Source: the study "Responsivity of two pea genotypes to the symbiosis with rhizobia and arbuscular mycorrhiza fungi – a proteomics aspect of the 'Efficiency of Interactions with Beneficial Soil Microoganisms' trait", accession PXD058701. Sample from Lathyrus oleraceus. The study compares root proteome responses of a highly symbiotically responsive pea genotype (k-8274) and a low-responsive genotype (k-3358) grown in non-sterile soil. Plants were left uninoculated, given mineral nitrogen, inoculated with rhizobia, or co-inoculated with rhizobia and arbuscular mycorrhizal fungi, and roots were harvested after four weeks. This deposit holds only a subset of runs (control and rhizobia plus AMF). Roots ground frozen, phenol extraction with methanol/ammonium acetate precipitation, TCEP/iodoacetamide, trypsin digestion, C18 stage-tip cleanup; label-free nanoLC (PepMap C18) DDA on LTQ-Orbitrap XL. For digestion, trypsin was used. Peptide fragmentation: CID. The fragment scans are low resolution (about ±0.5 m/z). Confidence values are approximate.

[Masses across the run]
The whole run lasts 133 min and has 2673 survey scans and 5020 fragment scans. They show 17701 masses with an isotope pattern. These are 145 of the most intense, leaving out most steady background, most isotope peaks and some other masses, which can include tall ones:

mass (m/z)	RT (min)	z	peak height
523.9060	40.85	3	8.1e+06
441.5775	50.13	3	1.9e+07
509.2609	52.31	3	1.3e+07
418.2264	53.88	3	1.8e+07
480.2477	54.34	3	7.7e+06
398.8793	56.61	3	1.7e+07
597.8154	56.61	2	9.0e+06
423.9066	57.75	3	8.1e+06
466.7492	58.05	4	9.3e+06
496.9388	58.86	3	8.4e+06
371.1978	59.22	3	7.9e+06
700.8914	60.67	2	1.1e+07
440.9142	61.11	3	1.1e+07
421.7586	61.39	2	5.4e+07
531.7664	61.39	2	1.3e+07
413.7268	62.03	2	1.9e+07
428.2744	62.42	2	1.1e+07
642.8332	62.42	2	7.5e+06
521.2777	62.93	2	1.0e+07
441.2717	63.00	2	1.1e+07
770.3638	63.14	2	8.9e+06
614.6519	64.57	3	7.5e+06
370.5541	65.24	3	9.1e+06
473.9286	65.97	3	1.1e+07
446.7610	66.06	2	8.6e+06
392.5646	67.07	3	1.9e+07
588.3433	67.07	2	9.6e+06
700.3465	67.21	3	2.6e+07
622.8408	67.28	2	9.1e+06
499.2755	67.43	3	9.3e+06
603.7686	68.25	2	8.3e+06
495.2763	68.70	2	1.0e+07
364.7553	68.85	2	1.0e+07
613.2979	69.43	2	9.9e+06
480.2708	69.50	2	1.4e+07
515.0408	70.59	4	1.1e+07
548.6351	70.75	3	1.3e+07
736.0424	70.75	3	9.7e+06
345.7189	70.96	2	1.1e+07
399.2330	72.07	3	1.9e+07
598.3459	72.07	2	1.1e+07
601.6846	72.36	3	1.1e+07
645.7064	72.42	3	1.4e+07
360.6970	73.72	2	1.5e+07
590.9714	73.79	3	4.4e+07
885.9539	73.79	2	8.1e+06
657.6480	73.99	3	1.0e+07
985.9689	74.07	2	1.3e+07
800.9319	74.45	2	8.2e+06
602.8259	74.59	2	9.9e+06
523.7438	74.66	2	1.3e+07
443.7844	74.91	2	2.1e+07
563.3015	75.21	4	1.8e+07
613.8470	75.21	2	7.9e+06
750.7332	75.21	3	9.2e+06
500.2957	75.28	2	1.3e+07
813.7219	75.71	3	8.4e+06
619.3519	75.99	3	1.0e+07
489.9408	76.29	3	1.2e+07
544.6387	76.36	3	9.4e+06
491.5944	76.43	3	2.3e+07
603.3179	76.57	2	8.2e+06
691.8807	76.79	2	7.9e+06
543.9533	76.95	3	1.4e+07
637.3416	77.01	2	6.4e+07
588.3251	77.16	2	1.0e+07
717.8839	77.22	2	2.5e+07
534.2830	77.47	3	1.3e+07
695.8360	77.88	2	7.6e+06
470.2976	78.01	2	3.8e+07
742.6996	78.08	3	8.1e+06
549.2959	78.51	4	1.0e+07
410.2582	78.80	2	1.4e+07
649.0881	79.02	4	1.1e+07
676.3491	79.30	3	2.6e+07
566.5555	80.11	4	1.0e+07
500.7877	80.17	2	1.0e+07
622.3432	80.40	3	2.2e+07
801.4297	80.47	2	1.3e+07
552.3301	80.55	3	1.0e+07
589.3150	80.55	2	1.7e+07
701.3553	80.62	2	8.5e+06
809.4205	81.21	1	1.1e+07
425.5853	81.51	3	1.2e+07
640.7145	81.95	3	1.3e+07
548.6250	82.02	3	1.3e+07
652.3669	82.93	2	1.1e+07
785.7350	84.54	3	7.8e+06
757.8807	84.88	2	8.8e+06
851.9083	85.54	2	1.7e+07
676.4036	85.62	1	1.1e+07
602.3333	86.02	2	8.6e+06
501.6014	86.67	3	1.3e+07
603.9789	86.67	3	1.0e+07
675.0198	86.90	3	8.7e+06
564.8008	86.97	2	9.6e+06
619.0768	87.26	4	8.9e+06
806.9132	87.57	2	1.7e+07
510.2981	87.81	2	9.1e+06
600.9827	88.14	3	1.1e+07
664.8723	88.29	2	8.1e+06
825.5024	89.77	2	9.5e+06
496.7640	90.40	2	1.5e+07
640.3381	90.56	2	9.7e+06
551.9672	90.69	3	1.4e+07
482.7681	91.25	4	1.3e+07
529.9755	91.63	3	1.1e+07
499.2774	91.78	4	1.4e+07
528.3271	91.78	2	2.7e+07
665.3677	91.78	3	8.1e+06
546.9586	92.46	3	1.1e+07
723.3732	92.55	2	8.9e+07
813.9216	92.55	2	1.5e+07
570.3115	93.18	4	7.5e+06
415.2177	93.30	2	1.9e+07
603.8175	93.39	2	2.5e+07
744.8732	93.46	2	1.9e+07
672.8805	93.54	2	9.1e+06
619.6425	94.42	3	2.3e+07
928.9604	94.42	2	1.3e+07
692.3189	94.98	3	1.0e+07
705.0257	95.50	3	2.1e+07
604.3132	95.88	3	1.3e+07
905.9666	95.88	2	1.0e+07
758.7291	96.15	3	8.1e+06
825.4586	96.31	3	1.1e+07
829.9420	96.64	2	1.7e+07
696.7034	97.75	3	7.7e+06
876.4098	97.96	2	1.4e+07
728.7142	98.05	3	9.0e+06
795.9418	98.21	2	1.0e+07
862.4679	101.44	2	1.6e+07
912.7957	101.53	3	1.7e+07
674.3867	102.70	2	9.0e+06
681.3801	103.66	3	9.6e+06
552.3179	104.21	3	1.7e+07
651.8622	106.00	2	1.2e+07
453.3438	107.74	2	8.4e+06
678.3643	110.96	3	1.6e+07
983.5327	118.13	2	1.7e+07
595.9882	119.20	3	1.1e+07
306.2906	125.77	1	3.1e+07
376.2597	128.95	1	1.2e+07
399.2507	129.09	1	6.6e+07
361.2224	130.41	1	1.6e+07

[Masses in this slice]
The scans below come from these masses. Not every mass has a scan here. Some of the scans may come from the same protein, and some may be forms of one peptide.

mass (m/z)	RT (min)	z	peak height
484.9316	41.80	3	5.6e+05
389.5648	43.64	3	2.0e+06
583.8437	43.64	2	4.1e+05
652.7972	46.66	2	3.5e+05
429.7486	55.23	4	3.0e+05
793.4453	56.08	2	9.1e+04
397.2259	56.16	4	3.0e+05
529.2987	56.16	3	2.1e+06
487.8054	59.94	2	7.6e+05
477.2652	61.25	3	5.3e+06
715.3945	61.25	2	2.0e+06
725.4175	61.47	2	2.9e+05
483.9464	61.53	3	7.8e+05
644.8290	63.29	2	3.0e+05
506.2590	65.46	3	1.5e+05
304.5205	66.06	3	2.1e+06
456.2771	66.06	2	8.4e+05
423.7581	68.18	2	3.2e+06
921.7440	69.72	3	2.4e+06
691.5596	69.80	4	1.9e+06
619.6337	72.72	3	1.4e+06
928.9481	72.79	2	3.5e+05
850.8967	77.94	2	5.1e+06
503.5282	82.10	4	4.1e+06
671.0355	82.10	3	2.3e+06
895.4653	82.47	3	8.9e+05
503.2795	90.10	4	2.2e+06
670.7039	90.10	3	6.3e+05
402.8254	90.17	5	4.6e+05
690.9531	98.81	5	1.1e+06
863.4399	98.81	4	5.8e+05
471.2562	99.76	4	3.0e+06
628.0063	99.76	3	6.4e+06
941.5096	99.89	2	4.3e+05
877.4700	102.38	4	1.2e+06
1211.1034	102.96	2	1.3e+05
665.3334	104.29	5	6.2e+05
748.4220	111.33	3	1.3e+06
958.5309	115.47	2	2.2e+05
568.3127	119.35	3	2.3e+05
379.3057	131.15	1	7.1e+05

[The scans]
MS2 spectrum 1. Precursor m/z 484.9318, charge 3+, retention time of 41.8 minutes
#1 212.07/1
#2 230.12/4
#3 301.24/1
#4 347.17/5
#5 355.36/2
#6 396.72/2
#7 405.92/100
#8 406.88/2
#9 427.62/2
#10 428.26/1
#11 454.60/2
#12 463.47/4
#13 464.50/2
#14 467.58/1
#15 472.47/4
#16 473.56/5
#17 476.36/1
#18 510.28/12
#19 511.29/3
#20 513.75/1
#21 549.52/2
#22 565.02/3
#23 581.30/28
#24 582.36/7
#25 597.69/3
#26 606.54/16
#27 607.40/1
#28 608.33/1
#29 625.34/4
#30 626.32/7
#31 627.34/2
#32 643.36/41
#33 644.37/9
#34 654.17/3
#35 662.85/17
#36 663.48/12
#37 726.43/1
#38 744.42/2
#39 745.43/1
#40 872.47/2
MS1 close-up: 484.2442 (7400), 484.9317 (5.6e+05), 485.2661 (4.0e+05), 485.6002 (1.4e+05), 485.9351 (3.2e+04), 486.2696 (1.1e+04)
What each peak is: 347.17: y3, 510.28: y4, 581.30: y5, 405.92: y7++, 606.54: y11++, 662.85: y12++, 643.36: b6, 744.42: b7, 872.47: b8, 472.47: b9++, 625.34: b6-H2O, 626.32: b6-NH3, 582.36: y5 isotope, 627.34: b6-NH3 isotope, 644.37: b6 isotope, 745.43: b7 isotope
Suggested sequence: KINATDTKAYATR, 0.99

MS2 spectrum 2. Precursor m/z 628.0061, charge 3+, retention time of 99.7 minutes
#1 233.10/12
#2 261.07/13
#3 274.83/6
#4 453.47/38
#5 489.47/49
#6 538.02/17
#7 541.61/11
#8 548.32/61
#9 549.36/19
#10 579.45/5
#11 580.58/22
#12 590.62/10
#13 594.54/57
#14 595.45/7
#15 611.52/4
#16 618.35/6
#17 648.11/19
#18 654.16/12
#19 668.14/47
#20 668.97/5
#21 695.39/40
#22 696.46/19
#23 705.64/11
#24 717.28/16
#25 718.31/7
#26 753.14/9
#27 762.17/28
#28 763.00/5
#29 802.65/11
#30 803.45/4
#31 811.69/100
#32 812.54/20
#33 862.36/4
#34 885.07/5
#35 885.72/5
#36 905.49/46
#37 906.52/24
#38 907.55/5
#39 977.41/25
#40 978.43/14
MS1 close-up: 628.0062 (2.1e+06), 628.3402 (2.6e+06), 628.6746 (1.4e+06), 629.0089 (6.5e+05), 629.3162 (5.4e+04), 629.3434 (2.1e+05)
What each peak is: 548.32: y4, 274.83: y4++, 695.39: y5, 905.49: y7, 453.47: y7++, 579.45: y9++, 648.11: y10++, 705.64: y11++, 762.17: y12++, 811.69: y13++, 541.61: y13+++, 885.07: y14++, 590.62: y14+++, 261.07: b2, 862.36: b7, 977.41: b8, 489.47: b8++, 538.02: b9++, 594.54: b10++, 668.14: b11++, 233.10: a2, 549.36: y4 isotope, 696.46: y5 isotope, 906.52: y7 isotope, 978.43: b8 isotope
Suggested sequence: LFVLDHHDPLFPYLR, 0.99

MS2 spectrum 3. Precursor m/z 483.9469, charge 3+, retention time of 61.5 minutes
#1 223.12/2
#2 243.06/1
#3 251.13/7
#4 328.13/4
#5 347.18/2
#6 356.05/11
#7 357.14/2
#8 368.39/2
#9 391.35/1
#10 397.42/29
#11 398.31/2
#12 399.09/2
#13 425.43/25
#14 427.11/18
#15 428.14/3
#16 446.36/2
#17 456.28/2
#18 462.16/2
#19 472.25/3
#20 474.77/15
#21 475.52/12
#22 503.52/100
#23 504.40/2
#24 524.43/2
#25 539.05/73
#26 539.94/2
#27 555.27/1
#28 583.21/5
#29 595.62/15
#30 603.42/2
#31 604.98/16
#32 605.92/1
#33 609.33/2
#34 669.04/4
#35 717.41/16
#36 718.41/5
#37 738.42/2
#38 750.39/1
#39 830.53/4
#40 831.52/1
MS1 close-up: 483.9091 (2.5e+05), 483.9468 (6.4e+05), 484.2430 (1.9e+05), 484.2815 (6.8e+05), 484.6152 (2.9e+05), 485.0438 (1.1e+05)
What each peak is: 251.13: y4++, 368.39: y6++, 425.43: y7++, 474.77: y8++, 503.52: y9++, 539.05: y10++, 595.62: y11++, 397.42: y11+++, 475.52: b9++, 356.05: b3-H2O, 427.11: b4-H2O, 583.21: b6-H2O, 357.14: b3-H2O isotope, 428.14: b4-H2O isotope
Suggested sequence: EMIAGVNPHIIKK, 0.99

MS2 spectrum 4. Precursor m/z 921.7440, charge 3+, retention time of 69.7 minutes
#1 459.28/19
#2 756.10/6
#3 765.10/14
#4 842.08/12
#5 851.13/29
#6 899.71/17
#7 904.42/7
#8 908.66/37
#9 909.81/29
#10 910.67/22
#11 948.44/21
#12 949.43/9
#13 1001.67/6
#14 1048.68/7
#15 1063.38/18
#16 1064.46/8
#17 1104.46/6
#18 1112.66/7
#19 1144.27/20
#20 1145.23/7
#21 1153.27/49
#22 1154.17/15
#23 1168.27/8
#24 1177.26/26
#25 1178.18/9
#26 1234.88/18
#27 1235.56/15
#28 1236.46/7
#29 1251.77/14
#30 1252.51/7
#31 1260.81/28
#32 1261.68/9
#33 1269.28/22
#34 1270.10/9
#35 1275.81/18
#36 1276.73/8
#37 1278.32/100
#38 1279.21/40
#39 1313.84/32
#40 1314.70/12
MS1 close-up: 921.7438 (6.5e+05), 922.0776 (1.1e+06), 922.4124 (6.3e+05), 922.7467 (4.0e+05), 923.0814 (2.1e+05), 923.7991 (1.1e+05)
What each peak is: 459.28: y4, 948.44: y8, 1063.38: y9, 1235.56: y11, 1048.68: y18++, 1177.26: y20++, 1234.88: y21++, 1278.32: y22++, 1313.84: y23++, 765.10: b13++, 851.13: b15++, 908.66: b16++, 1153.27: b20++, 1260.81: b22++, 1168.27: y20-H2O++, 1269.28: y22-H2O++, 756.10: b13-H2O++, 842.08: b15-H2O++, 1144.27: b20-H2O++, 1251.77: b22-H2O++, 949.43: y8 isotope, 1064.46: y9 isotope, 1236.46: y11 isotope
Suggested sequence: HASDEQYLGERIEGDDWTSDSQPK, 0.99

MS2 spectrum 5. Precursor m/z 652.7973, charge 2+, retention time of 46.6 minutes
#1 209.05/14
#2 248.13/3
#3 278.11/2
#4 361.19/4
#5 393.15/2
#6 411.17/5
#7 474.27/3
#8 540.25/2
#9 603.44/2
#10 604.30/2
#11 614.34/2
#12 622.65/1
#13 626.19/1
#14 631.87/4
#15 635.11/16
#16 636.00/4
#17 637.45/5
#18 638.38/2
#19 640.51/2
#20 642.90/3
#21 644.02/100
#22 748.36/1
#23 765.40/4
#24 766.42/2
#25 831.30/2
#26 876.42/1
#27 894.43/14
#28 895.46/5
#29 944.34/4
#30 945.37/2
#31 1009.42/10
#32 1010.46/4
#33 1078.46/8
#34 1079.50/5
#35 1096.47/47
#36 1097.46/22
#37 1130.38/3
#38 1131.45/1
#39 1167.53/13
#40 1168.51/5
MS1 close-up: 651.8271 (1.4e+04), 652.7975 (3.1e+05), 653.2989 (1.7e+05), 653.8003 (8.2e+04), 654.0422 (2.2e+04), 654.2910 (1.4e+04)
What each peak is: 361.19: y3, 474.27: y4, 637.45: y5, 765.40: y6, 894.43: y7, 1009.42: y8, 1096.47: y9, 1167.53: y10, 209.05: b2, 411.17: b4, 540.25: b5, 831.30: b7, 944.34: b8, 1130.38: b10, 748.36: y6-NH3, 876.42: y7-H2O, 1078.46: y9-H2O, 278.11: b3-H2O, 393.15: b4-H2O, 644.02: precursor-H2O++, 638.38: y5 isotope, 766.42: y6 isotope, 895.46: y7 isotope, 945.37: b8 isotope, 1010.46: y8 isotope, 1097.46: y9 isotope, 1131.45: b10 isotope, 1168.51: y10 isotope
Suggested sequence: HASDEQYLGER, 0.99

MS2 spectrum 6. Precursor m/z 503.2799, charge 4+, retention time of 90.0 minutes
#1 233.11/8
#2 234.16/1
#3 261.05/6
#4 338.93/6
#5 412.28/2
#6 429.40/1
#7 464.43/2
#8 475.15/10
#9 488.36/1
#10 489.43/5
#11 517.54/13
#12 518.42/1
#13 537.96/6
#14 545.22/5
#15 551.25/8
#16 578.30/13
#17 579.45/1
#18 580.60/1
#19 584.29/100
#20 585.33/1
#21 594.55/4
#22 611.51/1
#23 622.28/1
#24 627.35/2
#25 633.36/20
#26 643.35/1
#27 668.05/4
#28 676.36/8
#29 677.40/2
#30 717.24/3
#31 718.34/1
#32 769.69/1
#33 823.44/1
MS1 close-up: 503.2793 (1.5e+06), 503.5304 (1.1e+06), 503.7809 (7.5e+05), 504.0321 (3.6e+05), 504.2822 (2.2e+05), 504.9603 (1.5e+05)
Relative to scan 2, this peptide measures about 128.09 Da heavier. Recurring here: scan 2's b2, b8++, b9++, b10++ and b11++. Moved by the same mass, divided by the ion's charge: that scan's y4 to 676.36 (y5 here), y4++ to 338.93 (y5++ here), y7++ to 517.54 (y8++ here), y13+++ to 584.29 (y14+++ here), y14+++ to 633.36 (y15+++ here).
What each peak is: 676.36: y5, 338.93: y5++, 517.54: y8++, 475.15: y11+++, 551.25: y13+++, 584.29: y14+++, 633.36: y15+++, 261.05: b2, 489.43: b8++, 537.96: b9++, 594.55: b10++, 668.05: b11++, 233.11: a2, 677.40: y5 isotope
Suggested sequence: LFVLDHHDPLFPYLRK, 0.99

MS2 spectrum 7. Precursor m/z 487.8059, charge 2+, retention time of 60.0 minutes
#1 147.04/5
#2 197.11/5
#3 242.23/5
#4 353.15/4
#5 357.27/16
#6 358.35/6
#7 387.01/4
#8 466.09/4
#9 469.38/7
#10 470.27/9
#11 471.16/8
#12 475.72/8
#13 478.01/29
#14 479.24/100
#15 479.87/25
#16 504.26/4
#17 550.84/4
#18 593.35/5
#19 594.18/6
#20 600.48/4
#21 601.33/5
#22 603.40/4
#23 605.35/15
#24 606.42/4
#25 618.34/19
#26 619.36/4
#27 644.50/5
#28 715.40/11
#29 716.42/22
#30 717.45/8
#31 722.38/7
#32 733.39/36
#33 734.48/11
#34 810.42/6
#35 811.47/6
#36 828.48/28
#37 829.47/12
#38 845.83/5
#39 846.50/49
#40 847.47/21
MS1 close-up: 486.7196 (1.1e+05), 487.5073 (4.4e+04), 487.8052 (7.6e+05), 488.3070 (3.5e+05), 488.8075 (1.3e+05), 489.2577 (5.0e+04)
What each peak is: 147.04: y1, 357.27: y3, 504.26: y4, 605.35: y5, 733.39: y6, 846.50: y7, 618.34: b5, 715.40: b6, 828.48: b7, 716.42: y6-NH3, 353.15: b3-NH3, 600.48: b5-H2O, 601.33: b5-NH3, 810.42: b7-H2O, 479.24: precursor-H2O++, 606.42: y5 isotope, 619.36: b5 isotope, 717.45: y6-NH3 isotope, 734.48: y6 isotope, 847.47: y7 isotope
Suggested sequence: KIQTFPIK, 0.99

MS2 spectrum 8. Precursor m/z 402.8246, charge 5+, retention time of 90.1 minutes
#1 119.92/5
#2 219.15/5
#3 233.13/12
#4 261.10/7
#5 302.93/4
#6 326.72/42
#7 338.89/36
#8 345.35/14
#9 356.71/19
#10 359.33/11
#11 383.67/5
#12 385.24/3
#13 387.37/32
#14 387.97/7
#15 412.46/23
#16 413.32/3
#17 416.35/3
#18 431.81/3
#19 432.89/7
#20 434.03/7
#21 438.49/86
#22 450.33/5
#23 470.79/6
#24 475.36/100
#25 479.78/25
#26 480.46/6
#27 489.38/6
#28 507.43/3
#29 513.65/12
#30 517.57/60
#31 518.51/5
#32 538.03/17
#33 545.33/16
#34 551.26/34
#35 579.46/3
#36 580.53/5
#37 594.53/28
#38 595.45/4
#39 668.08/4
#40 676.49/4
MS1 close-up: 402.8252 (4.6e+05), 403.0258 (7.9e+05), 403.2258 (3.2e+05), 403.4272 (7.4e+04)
Same neutral mass as scan 6, in a different charge state and at about the same time. Recurring here: that scan's b9++, b10++, b11++, y5, y5++, y8++, y11+++ and y13+++.
What each peak is: 416.35: y3, 579.46: y4, 676.49: y5, 338.89: y5++, 412.46: y6++, 517.57: y8++, 345.35: y8+++, 475.36: y11+++, 513.65: y12+++, 551.26: y13+++, 261.10: b2, 431.81: b7++, 489.38: b8++, 326.72: b8+++, 538.03: b9++, 594.53: b10++, 668.08: b11++, 233.13: a2
Suggested sequence: LFVLDHHDPLFPYLRK, 0.99

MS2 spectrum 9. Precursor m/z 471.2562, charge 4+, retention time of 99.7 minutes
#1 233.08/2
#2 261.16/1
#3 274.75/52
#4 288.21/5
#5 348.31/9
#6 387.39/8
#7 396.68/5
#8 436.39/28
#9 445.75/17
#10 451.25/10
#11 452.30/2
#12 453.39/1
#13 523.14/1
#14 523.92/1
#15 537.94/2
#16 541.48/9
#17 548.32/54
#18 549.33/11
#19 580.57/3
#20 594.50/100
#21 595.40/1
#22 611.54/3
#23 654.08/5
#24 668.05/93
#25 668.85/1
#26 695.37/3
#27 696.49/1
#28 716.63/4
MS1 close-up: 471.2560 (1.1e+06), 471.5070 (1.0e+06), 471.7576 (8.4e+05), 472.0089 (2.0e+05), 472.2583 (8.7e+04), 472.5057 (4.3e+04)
The same neutral mass as scan 2, in a different charge state and at about the same time. Shared peaks include scan 2's b9++, b10++, b11++, y4, y4++, y5 and y13+++.
What each peak is: 288.21: y2, 451.25: y3, 548.32: y4, 274.75: y4++, 695.37: y5, 348.31: y5++, 541.48: y13+++, 537.94: b9++, 594.50: b10++, 396.68: b10+++, 668.05: b11++, 445.75: b11+++, 716.63: b12++, 452.30: y3 isotope, 549.33: y4 isotope, 696.49: y5 isotope
Suggested sequence: LFVLDHHDPLFPYLR, 0.99

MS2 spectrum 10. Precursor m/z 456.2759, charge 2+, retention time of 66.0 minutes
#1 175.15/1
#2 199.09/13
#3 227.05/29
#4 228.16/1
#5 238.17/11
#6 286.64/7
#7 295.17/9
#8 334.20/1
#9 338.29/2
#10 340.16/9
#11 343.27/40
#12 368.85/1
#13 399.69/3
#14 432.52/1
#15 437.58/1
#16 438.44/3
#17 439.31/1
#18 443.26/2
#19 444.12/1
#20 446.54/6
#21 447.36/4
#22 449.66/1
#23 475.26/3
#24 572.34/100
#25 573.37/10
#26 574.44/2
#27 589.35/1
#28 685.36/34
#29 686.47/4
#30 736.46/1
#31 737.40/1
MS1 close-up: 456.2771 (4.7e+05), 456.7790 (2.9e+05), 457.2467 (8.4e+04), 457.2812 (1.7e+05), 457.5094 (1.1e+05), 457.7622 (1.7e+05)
What each peak is: 338.29: y2, 475.26: y3, 572.34: y4, 286.64: y4++, 685.36: y5, 343.27: y5++, 399.69: y6++, 227.05: b2, 340.16: b3, 199.09: a2, 573.37: y4 isotope, 686.47: y5 isotope
Suggested sequence: LLLPHYR, 0.99

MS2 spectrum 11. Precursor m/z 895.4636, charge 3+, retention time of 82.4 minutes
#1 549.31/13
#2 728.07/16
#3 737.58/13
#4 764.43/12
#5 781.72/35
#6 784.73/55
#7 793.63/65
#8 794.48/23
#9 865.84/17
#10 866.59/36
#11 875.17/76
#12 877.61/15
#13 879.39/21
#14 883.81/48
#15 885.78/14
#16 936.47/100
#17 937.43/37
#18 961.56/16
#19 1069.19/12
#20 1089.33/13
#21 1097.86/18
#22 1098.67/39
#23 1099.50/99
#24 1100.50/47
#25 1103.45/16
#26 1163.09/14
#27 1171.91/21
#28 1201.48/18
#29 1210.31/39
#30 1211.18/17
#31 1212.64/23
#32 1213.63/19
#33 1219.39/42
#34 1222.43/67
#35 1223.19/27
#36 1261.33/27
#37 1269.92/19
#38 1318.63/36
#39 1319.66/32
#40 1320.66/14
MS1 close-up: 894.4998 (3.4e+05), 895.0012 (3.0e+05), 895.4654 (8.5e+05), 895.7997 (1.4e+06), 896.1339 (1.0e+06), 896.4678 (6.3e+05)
What each peak is: 549.31: y5, 764.43: y7, 879.39: y8, 936.47: y9, 1099.50: y10, 1212.64: y11, 885.78: y16++, 1097.86: y20++, 1171.91: y21++, 781.72: y21+++, 1222.43: y22++, 793.63: b14++, 875.17: b15++, 1219.39: b22++, 1269.92: b23++, 728.07: b13-H2O++, 1210.31: b22-H2O++, 937.43: y9 isotope, 1100.50: y10 isotope, 1213.63: y11 isotope
Suggested sequence: IQTFPIKSNLDSQLYGDNTSTITK, 0.99

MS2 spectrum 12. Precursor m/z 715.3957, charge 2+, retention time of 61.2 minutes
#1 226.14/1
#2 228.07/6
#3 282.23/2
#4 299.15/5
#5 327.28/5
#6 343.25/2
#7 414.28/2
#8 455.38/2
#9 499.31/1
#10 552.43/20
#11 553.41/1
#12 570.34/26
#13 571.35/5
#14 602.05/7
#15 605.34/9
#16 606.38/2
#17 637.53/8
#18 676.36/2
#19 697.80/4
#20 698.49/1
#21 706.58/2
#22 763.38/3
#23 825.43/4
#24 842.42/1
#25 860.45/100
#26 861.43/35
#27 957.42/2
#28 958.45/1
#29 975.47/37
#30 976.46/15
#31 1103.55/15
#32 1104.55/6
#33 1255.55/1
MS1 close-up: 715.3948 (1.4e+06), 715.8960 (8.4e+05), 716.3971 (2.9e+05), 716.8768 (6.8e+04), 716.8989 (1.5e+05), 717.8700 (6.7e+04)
What each peak is: 605.34: y5, 676.36: y6, 763.38: y7, 860.45: y8, 975.47: y9, 1103.55: y10, 602.05: y11++, 637.53: y12++, 228.07: b3, 455.38: b5, 570.34: b6, 825.43: b9, 842.42: y8-H2O, 957.42: y9-H2O, 299.15: a4, 552.43: y10++ or b6-H2O, 706.58: precursor-H2O++, 571.35: b6 isotope, 606.38: y5 isotope, 861.43: y8 isotope, 976.46: y9 isotope, 1104.55: y10 isotope
Suggested sequence: GVAVKDPSAPYGLR, 0.99

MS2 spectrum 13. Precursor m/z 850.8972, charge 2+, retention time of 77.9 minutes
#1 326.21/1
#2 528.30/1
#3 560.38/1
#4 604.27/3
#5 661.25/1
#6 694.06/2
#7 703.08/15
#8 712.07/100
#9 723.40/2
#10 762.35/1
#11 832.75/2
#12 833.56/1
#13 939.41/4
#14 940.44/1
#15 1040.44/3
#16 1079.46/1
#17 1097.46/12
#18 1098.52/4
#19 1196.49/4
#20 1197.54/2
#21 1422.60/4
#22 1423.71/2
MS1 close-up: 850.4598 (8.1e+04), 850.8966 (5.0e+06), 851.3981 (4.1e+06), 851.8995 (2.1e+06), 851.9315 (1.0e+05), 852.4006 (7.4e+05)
What each peak is: 723.40: y6, 939.41: y8, 1040.44: y9, 1097.46: y10, 1196.49: y11, 1422.60: y13, 712.07: y13++, 604.27: b5, 661.25: b6, 762.35: b7, 1079.46: y10-H2O, 703.08: y13-H2O++, 940.44: y8 isotope, 1098.52: y10 isotope, 1197.54: y11 isotope, 1423.71: y13 isotope
Suggested sequence: FMPEVGTSEYNDLAK, 0.99

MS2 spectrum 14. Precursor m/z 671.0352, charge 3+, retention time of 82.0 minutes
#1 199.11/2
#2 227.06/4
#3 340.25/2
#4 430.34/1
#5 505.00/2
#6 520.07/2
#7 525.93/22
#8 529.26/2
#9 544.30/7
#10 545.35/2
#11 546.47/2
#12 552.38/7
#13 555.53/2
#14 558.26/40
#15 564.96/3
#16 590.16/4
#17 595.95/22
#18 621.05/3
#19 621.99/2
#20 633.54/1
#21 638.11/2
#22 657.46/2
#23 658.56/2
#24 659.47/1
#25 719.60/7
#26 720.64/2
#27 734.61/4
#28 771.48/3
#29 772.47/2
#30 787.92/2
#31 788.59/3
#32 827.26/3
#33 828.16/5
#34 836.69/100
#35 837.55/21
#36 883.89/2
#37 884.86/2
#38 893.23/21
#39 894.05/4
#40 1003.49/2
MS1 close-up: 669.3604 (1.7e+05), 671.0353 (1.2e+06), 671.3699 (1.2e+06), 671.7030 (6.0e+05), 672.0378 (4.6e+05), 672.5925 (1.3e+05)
Against scan 10, this peptide measures about 1099.55 Da heavier. Shared peaks include scan 10's b2. Moved by the same mass, divided by the ion's charge: scan 10's y4++ to 836.69 (y14++ here), y5++ to 893.23 (y15++ here).
What each peak is: 544.30: y5, 657.46: y6, 771.48: y7, 1003.49: y9, 638.11: y11++, 787.92: y13++, 525.93: y13+++, 836.69: y14++, 558.26: y14+++, 893.23: y15++, 595.95: y15+++, 227.06: b2, 621.05: b10++, 734.61: b12++, 545.35: y5 isotope, 772.47: y7 isotope
Suggested sequence: LLLPHYRDTMNINALAR, 0.99

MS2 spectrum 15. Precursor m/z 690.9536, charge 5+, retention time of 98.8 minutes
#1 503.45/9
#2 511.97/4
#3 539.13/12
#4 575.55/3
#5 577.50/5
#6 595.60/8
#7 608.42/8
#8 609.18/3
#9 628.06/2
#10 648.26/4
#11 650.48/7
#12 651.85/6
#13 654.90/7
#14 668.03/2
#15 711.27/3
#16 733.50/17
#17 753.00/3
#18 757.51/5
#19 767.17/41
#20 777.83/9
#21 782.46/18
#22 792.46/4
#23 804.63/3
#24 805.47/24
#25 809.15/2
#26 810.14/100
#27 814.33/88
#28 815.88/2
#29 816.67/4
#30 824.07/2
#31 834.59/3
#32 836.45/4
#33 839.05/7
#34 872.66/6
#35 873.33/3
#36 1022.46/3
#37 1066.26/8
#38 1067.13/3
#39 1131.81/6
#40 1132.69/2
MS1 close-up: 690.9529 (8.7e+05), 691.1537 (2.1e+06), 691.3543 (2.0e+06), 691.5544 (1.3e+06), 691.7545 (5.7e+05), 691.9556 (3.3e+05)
What each peak is: 503.45: y9++, 539.13: y10++, 839.05: y15++, 733.50: y19+++, 767.17: y20+++, 836.45: b8, 1022.46: b9, 814.33: b14++, 805.47: b14-H2O++
Suggested sequence: VVQVDHSAWMTDEEFAREMIAGVNPHIIKK, 0.90

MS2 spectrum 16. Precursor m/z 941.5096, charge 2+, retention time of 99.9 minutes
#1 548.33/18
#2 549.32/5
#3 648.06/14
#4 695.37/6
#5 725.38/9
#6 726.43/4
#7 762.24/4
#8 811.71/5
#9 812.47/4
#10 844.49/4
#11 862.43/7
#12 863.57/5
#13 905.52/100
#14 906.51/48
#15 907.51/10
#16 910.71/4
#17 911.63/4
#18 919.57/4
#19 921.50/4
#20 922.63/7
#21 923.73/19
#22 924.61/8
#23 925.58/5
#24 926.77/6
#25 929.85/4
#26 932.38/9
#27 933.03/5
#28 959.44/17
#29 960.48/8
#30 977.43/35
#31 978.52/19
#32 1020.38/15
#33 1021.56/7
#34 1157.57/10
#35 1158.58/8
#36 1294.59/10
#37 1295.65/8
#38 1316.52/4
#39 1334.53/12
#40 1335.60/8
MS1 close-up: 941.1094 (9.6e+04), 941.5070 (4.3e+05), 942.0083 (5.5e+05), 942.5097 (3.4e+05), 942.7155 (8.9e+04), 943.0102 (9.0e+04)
Same neutral mass as scan 2, at another charge and at about the same time. Shared peaks include that scan's b7, b8, y4, y5, y7 and y10++.
What each peak is: 548.33: y4, 695.37: y5, 905.52: y7, 1020.38: y8, 1157.57: y9, 1294.59: y10, 648.06: y10++, 725.38: b6, 862.43: b7, 977.43: b8, 1334.53: b11, 844.49: b7-H2O, 959.44: b8-H2O, 932.38: precursor-H2O++, 549.32: y4 isotope, 726.43: b6 isotope, 863.57: b7 isotope, 906.51: y7 isotope, 978.52: b8 isotope, 1021.56: y8 isotope, 1158.58: y9 isotope, 1295.65: y10 isotope, 1335.60: b11 isotope
Suggested sequence: LFVLDHHDPLFPYLR, 0.99

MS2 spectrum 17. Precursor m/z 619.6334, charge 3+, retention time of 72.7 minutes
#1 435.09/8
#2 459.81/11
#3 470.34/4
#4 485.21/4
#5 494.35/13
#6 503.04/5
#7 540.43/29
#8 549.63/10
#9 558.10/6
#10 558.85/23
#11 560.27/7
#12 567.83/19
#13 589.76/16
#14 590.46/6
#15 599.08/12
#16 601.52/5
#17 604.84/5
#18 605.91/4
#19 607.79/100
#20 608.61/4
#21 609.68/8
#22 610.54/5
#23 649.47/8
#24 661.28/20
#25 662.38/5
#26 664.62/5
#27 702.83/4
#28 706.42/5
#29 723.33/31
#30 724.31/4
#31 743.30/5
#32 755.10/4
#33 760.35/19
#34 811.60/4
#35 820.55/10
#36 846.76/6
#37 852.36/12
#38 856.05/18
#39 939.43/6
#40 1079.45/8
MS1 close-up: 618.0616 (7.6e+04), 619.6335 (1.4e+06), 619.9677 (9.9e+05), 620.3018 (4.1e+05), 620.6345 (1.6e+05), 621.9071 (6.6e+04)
Relative to scan 13, this peptide measures about 156.10 Da heavier. Shared peaks include that scan's y6 and y8. Moved by the same mass: that scan's b5 to 760.35 (b6 here).
What each peak is: 560.27: y5, 723.33: y6, 852.36: y7, 939.43: y8, 470.34: y8++, 549.63: y10++, 599.08: y11++, 435.09: b3, 661.28: b5, 760.35: b6, 459.81: b8++, 567.83: b10++, 649.47: b11++, 820.55: b14++, 856.05: b15++, 1079.45: y10-H2O, 540.43: y10-H2O++, 589.76: y11-H2O++, 702.83: y13-H2O++, 743.30: b6-NH3, 494.35: b9-H2O++, 558.85: b10-H2O++, 662.38: b5 isotope, 724.31: y6 isotope
Suggested sequence: RFMPEVGTSEYNDLAK, 0.99

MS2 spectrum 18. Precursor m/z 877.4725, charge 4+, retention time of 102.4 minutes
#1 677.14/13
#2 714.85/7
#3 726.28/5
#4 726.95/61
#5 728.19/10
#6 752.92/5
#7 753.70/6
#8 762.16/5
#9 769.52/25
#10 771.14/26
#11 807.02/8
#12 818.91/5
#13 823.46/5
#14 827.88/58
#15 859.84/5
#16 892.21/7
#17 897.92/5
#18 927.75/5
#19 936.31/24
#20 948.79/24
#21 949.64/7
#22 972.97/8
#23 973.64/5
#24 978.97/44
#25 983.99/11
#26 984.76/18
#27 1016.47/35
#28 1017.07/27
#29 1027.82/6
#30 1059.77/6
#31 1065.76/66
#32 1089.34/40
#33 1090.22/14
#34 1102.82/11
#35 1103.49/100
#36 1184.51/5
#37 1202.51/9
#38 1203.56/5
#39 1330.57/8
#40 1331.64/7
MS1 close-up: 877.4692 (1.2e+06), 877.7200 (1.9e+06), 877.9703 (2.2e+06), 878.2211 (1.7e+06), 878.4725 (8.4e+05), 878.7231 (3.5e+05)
What each peak is: 677.14: y13++, 827.88: y16++, 948.79: y18++, 1016.47: y29+++, 1102.82: y31+++, 1202.51: b11, 1330.57: b12, 1184.51: b11-H2O, 771.14: b14++ or y15++, 983.99: y19++ or b18++, 1089.34: b10 or y21++, 1203.56: b11 isotope, 1331.64: b12 isotope
Suggested sequence: TVLFLQDNGTLKPLAIELSTPHPQGDSFGPVSK, 0.99

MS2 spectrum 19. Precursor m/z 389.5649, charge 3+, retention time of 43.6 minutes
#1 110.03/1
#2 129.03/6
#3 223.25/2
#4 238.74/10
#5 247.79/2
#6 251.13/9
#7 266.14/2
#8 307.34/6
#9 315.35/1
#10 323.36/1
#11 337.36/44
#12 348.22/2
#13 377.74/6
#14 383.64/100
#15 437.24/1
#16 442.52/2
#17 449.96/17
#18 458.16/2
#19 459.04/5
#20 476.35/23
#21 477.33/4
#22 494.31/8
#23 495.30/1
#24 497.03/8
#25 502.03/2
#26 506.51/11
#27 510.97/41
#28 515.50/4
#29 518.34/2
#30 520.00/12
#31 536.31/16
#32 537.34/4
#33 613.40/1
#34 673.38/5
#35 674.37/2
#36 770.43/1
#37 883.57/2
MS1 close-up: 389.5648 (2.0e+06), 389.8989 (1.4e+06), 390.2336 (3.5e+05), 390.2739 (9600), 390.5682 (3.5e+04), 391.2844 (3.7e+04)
What each peak is: 494.31: y4, 459.04: y8++, 515.50: y9++, 251.13: b2, 536.31: b5, 673.38: b6, 337.36: b6++, 770.43: b7, 883.57: b8, 510.97: b9++, 129.03: y1-H2O, 266.14: y2-H2O, 476.35: y4-H2O, 307.34: y5-H2O++, 449.96: y8-H2O++, 506.51: y9-H2O++, 223.25: a2, 238.74: y6-NH3+++ or y4-H2O++, 383.64: precursor-H2O+++, 495.30: y4 isotope, 537.34: b5 isotope, 674.37: b6 isotope
Suggested sequence: HLSVVHPIHK, 0.99

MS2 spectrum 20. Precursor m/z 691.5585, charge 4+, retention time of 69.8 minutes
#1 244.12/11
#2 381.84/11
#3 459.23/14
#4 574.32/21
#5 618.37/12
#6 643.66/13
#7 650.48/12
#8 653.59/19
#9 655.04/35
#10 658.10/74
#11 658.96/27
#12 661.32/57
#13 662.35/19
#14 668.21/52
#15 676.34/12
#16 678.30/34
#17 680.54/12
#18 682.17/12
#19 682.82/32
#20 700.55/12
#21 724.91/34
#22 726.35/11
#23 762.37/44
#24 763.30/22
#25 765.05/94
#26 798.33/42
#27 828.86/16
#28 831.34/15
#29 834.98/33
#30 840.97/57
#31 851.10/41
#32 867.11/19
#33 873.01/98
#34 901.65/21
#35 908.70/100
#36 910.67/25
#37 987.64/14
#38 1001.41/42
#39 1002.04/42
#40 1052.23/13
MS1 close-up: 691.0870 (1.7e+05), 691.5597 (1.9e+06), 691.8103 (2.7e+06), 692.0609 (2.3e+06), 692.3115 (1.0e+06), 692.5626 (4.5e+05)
Same neutral mass as scan 4, in a different charge state and at about the same time. Shared peaks include that scan's b13++, b15++, b16++ and y4.
What each peak is: 244.12: y2, 459.23: y4, 574.32: y5, 661.32: y6, 762.37: y7, 381.84: y7++, 618.37: y11++, 682.82: y12++, 910.67: y16++, 831.34: b7, 643.66: b11++, 700.55: b12++, 765.05: b13++, 851.10: b15++, 908.70: b16++, 1052.23: b18++, 798.33: b21+++, 840.97: b22+++, 901.65: y16-H2O++, 668.21: b6 or b17+++, 873.01: b23+++ or y15-H2O++, 1001.41: b9 or b17++, 662.35: y6 isotope, 763.30: y7 isotope
Suggested sequence: HASDEQYLGERIEGDDWTSDSQPK, 0.99

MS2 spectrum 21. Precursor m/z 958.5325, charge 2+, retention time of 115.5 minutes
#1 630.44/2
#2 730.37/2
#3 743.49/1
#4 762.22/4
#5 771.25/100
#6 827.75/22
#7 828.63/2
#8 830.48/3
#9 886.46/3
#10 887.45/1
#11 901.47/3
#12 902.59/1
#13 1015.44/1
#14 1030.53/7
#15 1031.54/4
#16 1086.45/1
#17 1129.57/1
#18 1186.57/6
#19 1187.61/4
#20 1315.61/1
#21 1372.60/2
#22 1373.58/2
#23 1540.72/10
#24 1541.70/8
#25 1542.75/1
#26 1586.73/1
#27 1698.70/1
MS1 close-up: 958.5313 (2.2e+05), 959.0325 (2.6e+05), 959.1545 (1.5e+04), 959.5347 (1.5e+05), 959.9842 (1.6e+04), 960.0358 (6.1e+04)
What each peak is: 630.44: y5, 743.49: y6, 830.48: y7, 901.47: y8, 1030.53: y9, 1129.57: y10, 1186.57: y11, 1315.61: y12, 1372.60: y13, 1540.72: y15, 771.25: y15++, 827.75: y16++, 730.37: b7, 886.46: b9, 1015.44: b10, 1086.45: b11, 887.45: b9 isotope, 902.59: y8 isotope, 1031.54: y9 isotope, 1187.61: y11 isotope, 1373.58: y13 isotope, 1541.70: y15 isotope
Suggested sequence: VYLPAGEGVEASIWLLAK, 0.99

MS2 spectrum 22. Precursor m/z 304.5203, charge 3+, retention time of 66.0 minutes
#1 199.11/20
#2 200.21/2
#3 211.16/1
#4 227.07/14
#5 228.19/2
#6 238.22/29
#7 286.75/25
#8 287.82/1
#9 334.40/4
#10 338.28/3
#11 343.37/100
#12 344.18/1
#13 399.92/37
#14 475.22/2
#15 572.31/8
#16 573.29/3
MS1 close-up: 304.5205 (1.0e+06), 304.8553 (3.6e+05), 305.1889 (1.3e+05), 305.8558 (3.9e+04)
Same neutral mass as scan 10, in a different charge state and at about the same time. Shared peaks include that scan's b2, y2, y3, y4, y4++, y5++ and y6++.
What each peak is: 338.28: y2, 475.22: y3, 238.22: y3++, 572.31: y4, 286.75: y4++, 343.37: y5++, 399.92: y6++, 227.07: b2, 334.40: y5-H2O++, 199.11: a2, 573.29: y4 isotope
Suggested sequence: LLLPHYR, 0.99

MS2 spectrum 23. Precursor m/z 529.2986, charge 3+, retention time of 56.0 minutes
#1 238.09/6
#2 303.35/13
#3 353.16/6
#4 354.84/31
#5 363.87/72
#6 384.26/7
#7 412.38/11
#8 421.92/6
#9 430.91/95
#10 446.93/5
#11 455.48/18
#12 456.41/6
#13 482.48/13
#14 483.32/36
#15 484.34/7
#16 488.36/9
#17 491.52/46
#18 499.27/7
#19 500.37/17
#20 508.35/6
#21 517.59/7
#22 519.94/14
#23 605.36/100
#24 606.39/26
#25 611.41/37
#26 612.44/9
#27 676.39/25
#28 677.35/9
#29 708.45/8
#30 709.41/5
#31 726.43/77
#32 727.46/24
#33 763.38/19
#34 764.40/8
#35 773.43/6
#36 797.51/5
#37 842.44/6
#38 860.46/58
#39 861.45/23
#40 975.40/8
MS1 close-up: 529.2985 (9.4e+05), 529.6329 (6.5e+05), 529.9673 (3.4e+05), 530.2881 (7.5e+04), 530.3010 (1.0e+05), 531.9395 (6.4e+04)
Compared with scan 12, the neutral mass is about 156.10 Da heavier. Shared peaks include scan 12's y5, y6, y7, y8 and y9. Shifted by that mass: that scan's b3 to 384.26 (b4 here), b5 to 611.41 (b6 here), b6 to 726.43 (b7 here).
What each peak is: 508.35: y4, 605.36: y5, 303.35: y5++, 676.39: y6, 763.38: y7, 860.46: y8, 430.91: y8++, 975.40: y9, 488.36: y9++, 384.26: b4, 483.32: b5, 611.41: b6, 726.43: b7, 363.87: b7++, 412.38: b8++, 491.52: b10++, 842.44: y8-H2O, 421.92: y8-H2O++, 708.45: b7-H2O, 354.84: b7-H2O++, 446.93: b9-H2O++, 482.48: b10-H2O++, 484.34: b5 isotope, 606.39: y5 isotope, 612.44: b6 isotope, 677.35: y6 isotope, 727.46: b7 isotope, 764.40: y7 isotope, 861.45: y8 isotope
Suggested sequence: RGVAVKDPSAPYGLR, 0.99

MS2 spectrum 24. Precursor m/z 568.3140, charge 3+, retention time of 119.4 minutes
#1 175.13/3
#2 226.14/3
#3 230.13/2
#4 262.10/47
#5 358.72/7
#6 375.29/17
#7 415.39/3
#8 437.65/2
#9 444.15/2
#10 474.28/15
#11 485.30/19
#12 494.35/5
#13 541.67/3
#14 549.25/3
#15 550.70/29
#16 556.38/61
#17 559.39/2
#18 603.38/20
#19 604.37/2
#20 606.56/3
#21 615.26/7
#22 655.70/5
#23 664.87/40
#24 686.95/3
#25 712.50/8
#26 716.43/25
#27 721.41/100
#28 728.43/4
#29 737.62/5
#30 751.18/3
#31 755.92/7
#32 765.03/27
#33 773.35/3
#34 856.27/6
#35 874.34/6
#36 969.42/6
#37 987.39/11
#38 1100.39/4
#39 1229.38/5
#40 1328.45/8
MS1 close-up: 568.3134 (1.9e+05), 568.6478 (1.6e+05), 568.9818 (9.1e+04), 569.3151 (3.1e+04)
What each peak is: 175.13: y1, 262.10: y2, 375.29: y3, 474.28: y4, 603.38: y5, 716.43: y6, 358.72: y6++, 415.39: y7++, 686.95: y12++, 737.62: y13++, 230.13: b2, 444.15: b4, 773.35: b7, 874.34: b8, 437.65: b8++, 987.39: b9, 494.35: b9++, 1100.39: b10, 550.70: b10++, 1229.38: b11, 615.26: b11++, 1328.45: b12, 664.87: b12++, 721.41: b13++, 765.03: b14++, 728.43: y13-H2O++, 856.27: b8-H2O, 969.42: b9-H2O, 485.30: b9-H2O++, 541.67: b10-H2O++, 655.70: b12-H2O++, 712.50: b13-H2O++, 755.92: b14-H2O++, 604.37: y5 isotope
Suggested sequence: NDTLTDLTIIEVLSR, 0.99

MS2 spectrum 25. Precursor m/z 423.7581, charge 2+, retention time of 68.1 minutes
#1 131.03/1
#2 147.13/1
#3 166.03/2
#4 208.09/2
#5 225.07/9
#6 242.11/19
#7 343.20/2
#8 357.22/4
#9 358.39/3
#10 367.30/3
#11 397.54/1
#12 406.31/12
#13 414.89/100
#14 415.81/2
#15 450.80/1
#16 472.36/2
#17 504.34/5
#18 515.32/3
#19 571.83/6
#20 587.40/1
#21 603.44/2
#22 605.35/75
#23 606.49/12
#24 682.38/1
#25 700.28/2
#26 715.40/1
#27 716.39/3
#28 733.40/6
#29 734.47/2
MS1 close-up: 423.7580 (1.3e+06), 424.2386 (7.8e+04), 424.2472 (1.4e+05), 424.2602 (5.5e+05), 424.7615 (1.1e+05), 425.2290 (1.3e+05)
Compared with scan 7, this peptide measures about 128.10 Da lighter. The peaks in common include that scan's y1, y3, y4, y5 and y6. Moved by the same mass: that scan's b7 to 700.28 (b6 here).
What each peak is: 147.13: y1, 357.22: y3, 504.34: y4, 605.35: y5, 733.40: y6, 367.30: y6++, 242.11: b2, 343.20: b3, 700.28: b6, 715.40: y6-H2O, 716.39: y6-NH3, 225.07: b2-NH3, 682.38: b6-H2O, 414.89: precursor-H2O++, 606.49: y5 isotope, 734.47: y6 isotope
Suggested sequence: IQTFPIK, 0.99

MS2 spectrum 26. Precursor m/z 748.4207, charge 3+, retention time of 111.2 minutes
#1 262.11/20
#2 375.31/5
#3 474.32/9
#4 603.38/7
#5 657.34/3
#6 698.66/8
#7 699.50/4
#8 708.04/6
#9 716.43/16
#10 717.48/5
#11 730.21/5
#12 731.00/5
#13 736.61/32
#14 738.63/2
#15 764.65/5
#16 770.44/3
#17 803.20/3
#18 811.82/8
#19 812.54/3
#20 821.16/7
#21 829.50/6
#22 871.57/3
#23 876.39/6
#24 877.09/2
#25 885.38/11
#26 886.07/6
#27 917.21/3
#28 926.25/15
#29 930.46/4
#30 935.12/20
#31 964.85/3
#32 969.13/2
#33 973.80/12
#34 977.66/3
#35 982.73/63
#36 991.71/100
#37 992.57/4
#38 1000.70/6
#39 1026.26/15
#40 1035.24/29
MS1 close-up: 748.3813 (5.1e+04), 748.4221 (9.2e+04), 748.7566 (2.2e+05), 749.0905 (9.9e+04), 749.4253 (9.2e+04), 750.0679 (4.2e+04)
Against scan 24, the neutral mass is about 540.32 Da heavier. The peaks in common include scan 24's y2, y3, y4, y5 and y6. Moved by the same mass, divided by the ion's charge: that scan's b2 to 770.44 (b7 here), b8++ to 708.04 (b13++ here), b9++ to 764.65 (b14++ here), b10++ to 821.16 (b15++ here), b11++ to 885.38 (b16++ here).
What each peak is: 262.11: y2, 375.31: y3, 474.32: y4, 603.38: y5, 716.43: y6, 829.50: y7, 930.46: y8, 770.44: b7, 871.57: b8, 657.34: b12++, 708.04: b13++, 764.65: b14++, 821.16: b15++, 885.38: b16++, 935.12: b17++, 991.71: b18++, 1035.24: b19++, 926.25: b17-H2O++, 982.73: b18-H2O++, 1026.26: b19-H2O++, 717.48: y6 isotope
Suggested sequence: TITPKNDTLTDLTIIEVLSR, 0.99

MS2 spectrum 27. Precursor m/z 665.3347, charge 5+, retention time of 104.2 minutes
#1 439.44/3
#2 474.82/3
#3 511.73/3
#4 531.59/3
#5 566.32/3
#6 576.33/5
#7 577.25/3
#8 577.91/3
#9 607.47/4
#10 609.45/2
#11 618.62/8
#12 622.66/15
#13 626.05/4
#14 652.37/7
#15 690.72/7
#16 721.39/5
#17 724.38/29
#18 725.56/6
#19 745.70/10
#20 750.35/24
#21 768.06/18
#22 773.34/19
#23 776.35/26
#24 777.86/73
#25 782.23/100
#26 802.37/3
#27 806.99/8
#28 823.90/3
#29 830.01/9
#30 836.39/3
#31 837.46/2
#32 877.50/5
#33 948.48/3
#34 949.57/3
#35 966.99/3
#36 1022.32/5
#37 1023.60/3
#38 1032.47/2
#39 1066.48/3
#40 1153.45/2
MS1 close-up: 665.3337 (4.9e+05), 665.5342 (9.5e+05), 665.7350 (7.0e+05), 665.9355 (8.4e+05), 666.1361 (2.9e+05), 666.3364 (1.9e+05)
Compared with scan 15, this peptide measures about 128.09 Da lighter. The peaks in common include that scan's b8. Moved by the same mass, divided by the ion's charge: scan 15's y10++ to 474.82 (y9++ here), y20+++ to 724.38 (y19+++ here).
What each peak is: 607.47: y5, 721.39: y6, 877.50: y8, 948.48: y9, 474.82: y9++, 724.38: y19+++, 768.06: y20+++, 830.01: y21+++, 836.39: b8, 511.73: b9++, 1153.45: b10
Suggested sequence: VVQVDHSAWMTDEEFAREMIAGVNPHIIK, 0.90

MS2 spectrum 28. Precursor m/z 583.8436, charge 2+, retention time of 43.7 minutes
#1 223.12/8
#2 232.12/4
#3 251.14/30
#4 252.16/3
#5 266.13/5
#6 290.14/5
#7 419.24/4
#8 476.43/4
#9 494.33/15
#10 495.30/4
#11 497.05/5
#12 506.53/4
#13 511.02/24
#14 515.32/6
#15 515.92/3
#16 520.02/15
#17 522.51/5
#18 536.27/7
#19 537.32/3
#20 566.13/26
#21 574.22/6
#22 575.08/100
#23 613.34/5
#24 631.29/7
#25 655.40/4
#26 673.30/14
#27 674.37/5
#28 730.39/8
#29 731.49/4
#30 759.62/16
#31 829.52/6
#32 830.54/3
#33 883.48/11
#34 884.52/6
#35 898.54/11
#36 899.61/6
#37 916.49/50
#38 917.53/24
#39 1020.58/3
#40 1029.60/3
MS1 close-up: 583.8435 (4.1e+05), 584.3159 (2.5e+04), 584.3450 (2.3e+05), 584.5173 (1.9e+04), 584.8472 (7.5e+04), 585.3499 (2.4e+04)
The same neutral mass as scan 19, at another charge and at about the same time. Shared peaks include that scan's b2, b5, b6, b8, b9++, y4 and y9++.
What each peak is: 494.33: y4, 631.29: y5, 730.39: y6, 829.52: y7, 916.49: y8, 1029.60: y9, 515.32: y9++, 251.14: b2, 536.27: b5, 673.30: b6, 883.48: b8, 1020.58: b9, 511.02: b9++, 266.13: y2-H2O, 613.34: y5-H2O, 898.54: y8-H2O, 419.24: b4-H2O, 655.40: b6-H2O, 223.12: a2, 575.08: precursor-H2O++, 495.30: y4 isotope, 537.32: b5 isotope, 674.37: b6 isotope, 731.49: y6 isotope, 830.54: y7 isotope, 884.52: b8 isotope, 899.61: y8-H2O isotope, 917.53: y8 isotope
Suggested sequence: HLSVVHPIHK, 0.99

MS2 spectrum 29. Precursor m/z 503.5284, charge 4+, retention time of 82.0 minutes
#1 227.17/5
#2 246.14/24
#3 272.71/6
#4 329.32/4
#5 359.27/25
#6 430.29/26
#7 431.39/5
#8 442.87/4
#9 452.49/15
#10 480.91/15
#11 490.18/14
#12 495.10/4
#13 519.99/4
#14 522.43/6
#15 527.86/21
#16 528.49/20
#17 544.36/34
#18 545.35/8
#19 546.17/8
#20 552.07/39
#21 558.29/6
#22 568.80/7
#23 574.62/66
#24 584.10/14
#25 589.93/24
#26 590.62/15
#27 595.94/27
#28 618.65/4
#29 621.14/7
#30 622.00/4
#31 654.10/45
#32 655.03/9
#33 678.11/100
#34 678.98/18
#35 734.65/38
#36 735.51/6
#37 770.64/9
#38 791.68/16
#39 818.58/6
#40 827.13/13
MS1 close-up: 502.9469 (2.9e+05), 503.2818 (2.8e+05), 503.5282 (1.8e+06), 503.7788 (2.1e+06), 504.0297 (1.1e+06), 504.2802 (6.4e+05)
Same neutral mass as scan 14, at another charge and at about the same time. The peaks in common include scan 14's b2, b10++, b12++, y5 and y15+++.
What each peak is: 246.14: y2, 359.27: y3, 430.29: y4, 544.36: y5, 272.71: y5++, 329.32: y6++, 595.94: y15+++, 227.17: b2, 621.14: b10++, 678.11: b11++, 734.65: b12++, 490.18: b12+++, 791.68: b13++, 827.13: b14++, 552.07: b14+++ or y14-H2O+++, 431.39: y4 isotope, 545.35: y5 isotope
Suggested sequence: LLLPHYRDTMNINALAR, 0.99

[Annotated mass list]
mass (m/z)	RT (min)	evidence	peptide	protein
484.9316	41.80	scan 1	KINATDTKAYATR	loxN3
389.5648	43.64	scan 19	HLSVVHPIHK	loxN3
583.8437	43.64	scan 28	HLSVVHPIHK	loxN3
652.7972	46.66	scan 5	HASDEQYLGER	loxN3
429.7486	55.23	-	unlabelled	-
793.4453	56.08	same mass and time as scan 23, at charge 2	RGVAVKDPSAPYGLR	loxN3
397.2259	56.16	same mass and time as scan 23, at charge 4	RGVAVKDPSAPYGLR	loxN3
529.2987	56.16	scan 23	RGVAVKDPSAPYGLR	loxN3
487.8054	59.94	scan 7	KIQTFPIK	loxN3
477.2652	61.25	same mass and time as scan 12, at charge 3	GVAVKDPSAPYGLR	loxN3
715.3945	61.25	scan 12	GVAVKDPSAPYGLR	loxN3
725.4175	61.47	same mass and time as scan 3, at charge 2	EMIAGVNPHIIKK	loxN3
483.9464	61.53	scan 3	EMIAGVNPHIIKK	loxN3
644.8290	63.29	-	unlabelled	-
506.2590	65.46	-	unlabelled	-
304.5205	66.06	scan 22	LLLPHYR	loxN3
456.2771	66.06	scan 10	LLLPHYR	loxN3
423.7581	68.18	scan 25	IQTFPIK	loxN3
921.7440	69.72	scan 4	HASDEQYLGERIEGDDWTSDSQPK	loxN3
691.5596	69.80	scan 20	HASDEQYLGERIEGDDWTSDSQPK	loxN3
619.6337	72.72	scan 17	RFMPEVGTSEYNDLAK	loxN3
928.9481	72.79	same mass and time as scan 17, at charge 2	RFMPEVGTSEYNDLAK	loxN3
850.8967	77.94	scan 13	FMPEVGTSEYNDLAK	loxN3
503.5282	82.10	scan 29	LLLPHYRDTMNINALAR	loxN3
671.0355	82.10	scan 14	LLLPHYRDTMNINALAR	loxN3
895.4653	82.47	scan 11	IQTFPIKSNLDSQLYGDNTSTITK	loxN3
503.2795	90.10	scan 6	LFVLDHHDPLFPYLRK	loxN3
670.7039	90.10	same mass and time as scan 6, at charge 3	LFVLDHHDPLFPYLRK	loxN3
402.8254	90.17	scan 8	LFVLDHHDPLFPYLRK	loxN3
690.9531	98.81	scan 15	VVQVDHSAWMTDEEFAREMIAGVNPHIIKK	loxN3
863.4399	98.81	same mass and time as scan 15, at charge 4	VVQVDHSAWMTDEEFAREMIAGVNPHIIKK	loxN3
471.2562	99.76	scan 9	LFVLDHHDPLFPYLR	loxN3
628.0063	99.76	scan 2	LFVLDHHDPLFPYLR	loxN3
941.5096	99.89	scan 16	LFVLDHHDPLFPYLR	loxN3
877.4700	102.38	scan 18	TVLFLQDNGTLKPLAIELSTPHPQGDSFGPVSK	loxN3
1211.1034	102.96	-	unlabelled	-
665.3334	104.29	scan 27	VVQVDHSAWMTDEEFAREMIAGVNPHIIK	loxN3
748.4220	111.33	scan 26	TITPKNDTLTDLTIIEVLSR	loxN3
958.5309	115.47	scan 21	VYLPAGEGVEASIWLLAK	loxN3
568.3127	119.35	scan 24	NDTLTDLTIIEVLSR	loxN3
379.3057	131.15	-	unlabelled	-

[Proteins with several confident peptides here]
- Scans 1, 2, 3, 4, 5, 6, 7, 8, 9, 10, 11, 12, 13, 14, 15, 16, 17, 18, 19, 20, 21, 22, 23, 24, 25, 26, 27, 28 and 29: 22 peptides of Lipoxygenase (loxN3, B7Z177). These scans cover residues 358-411, 432-510, 544-570, 615-629, 740-755 and 764-807 of its 866 residues.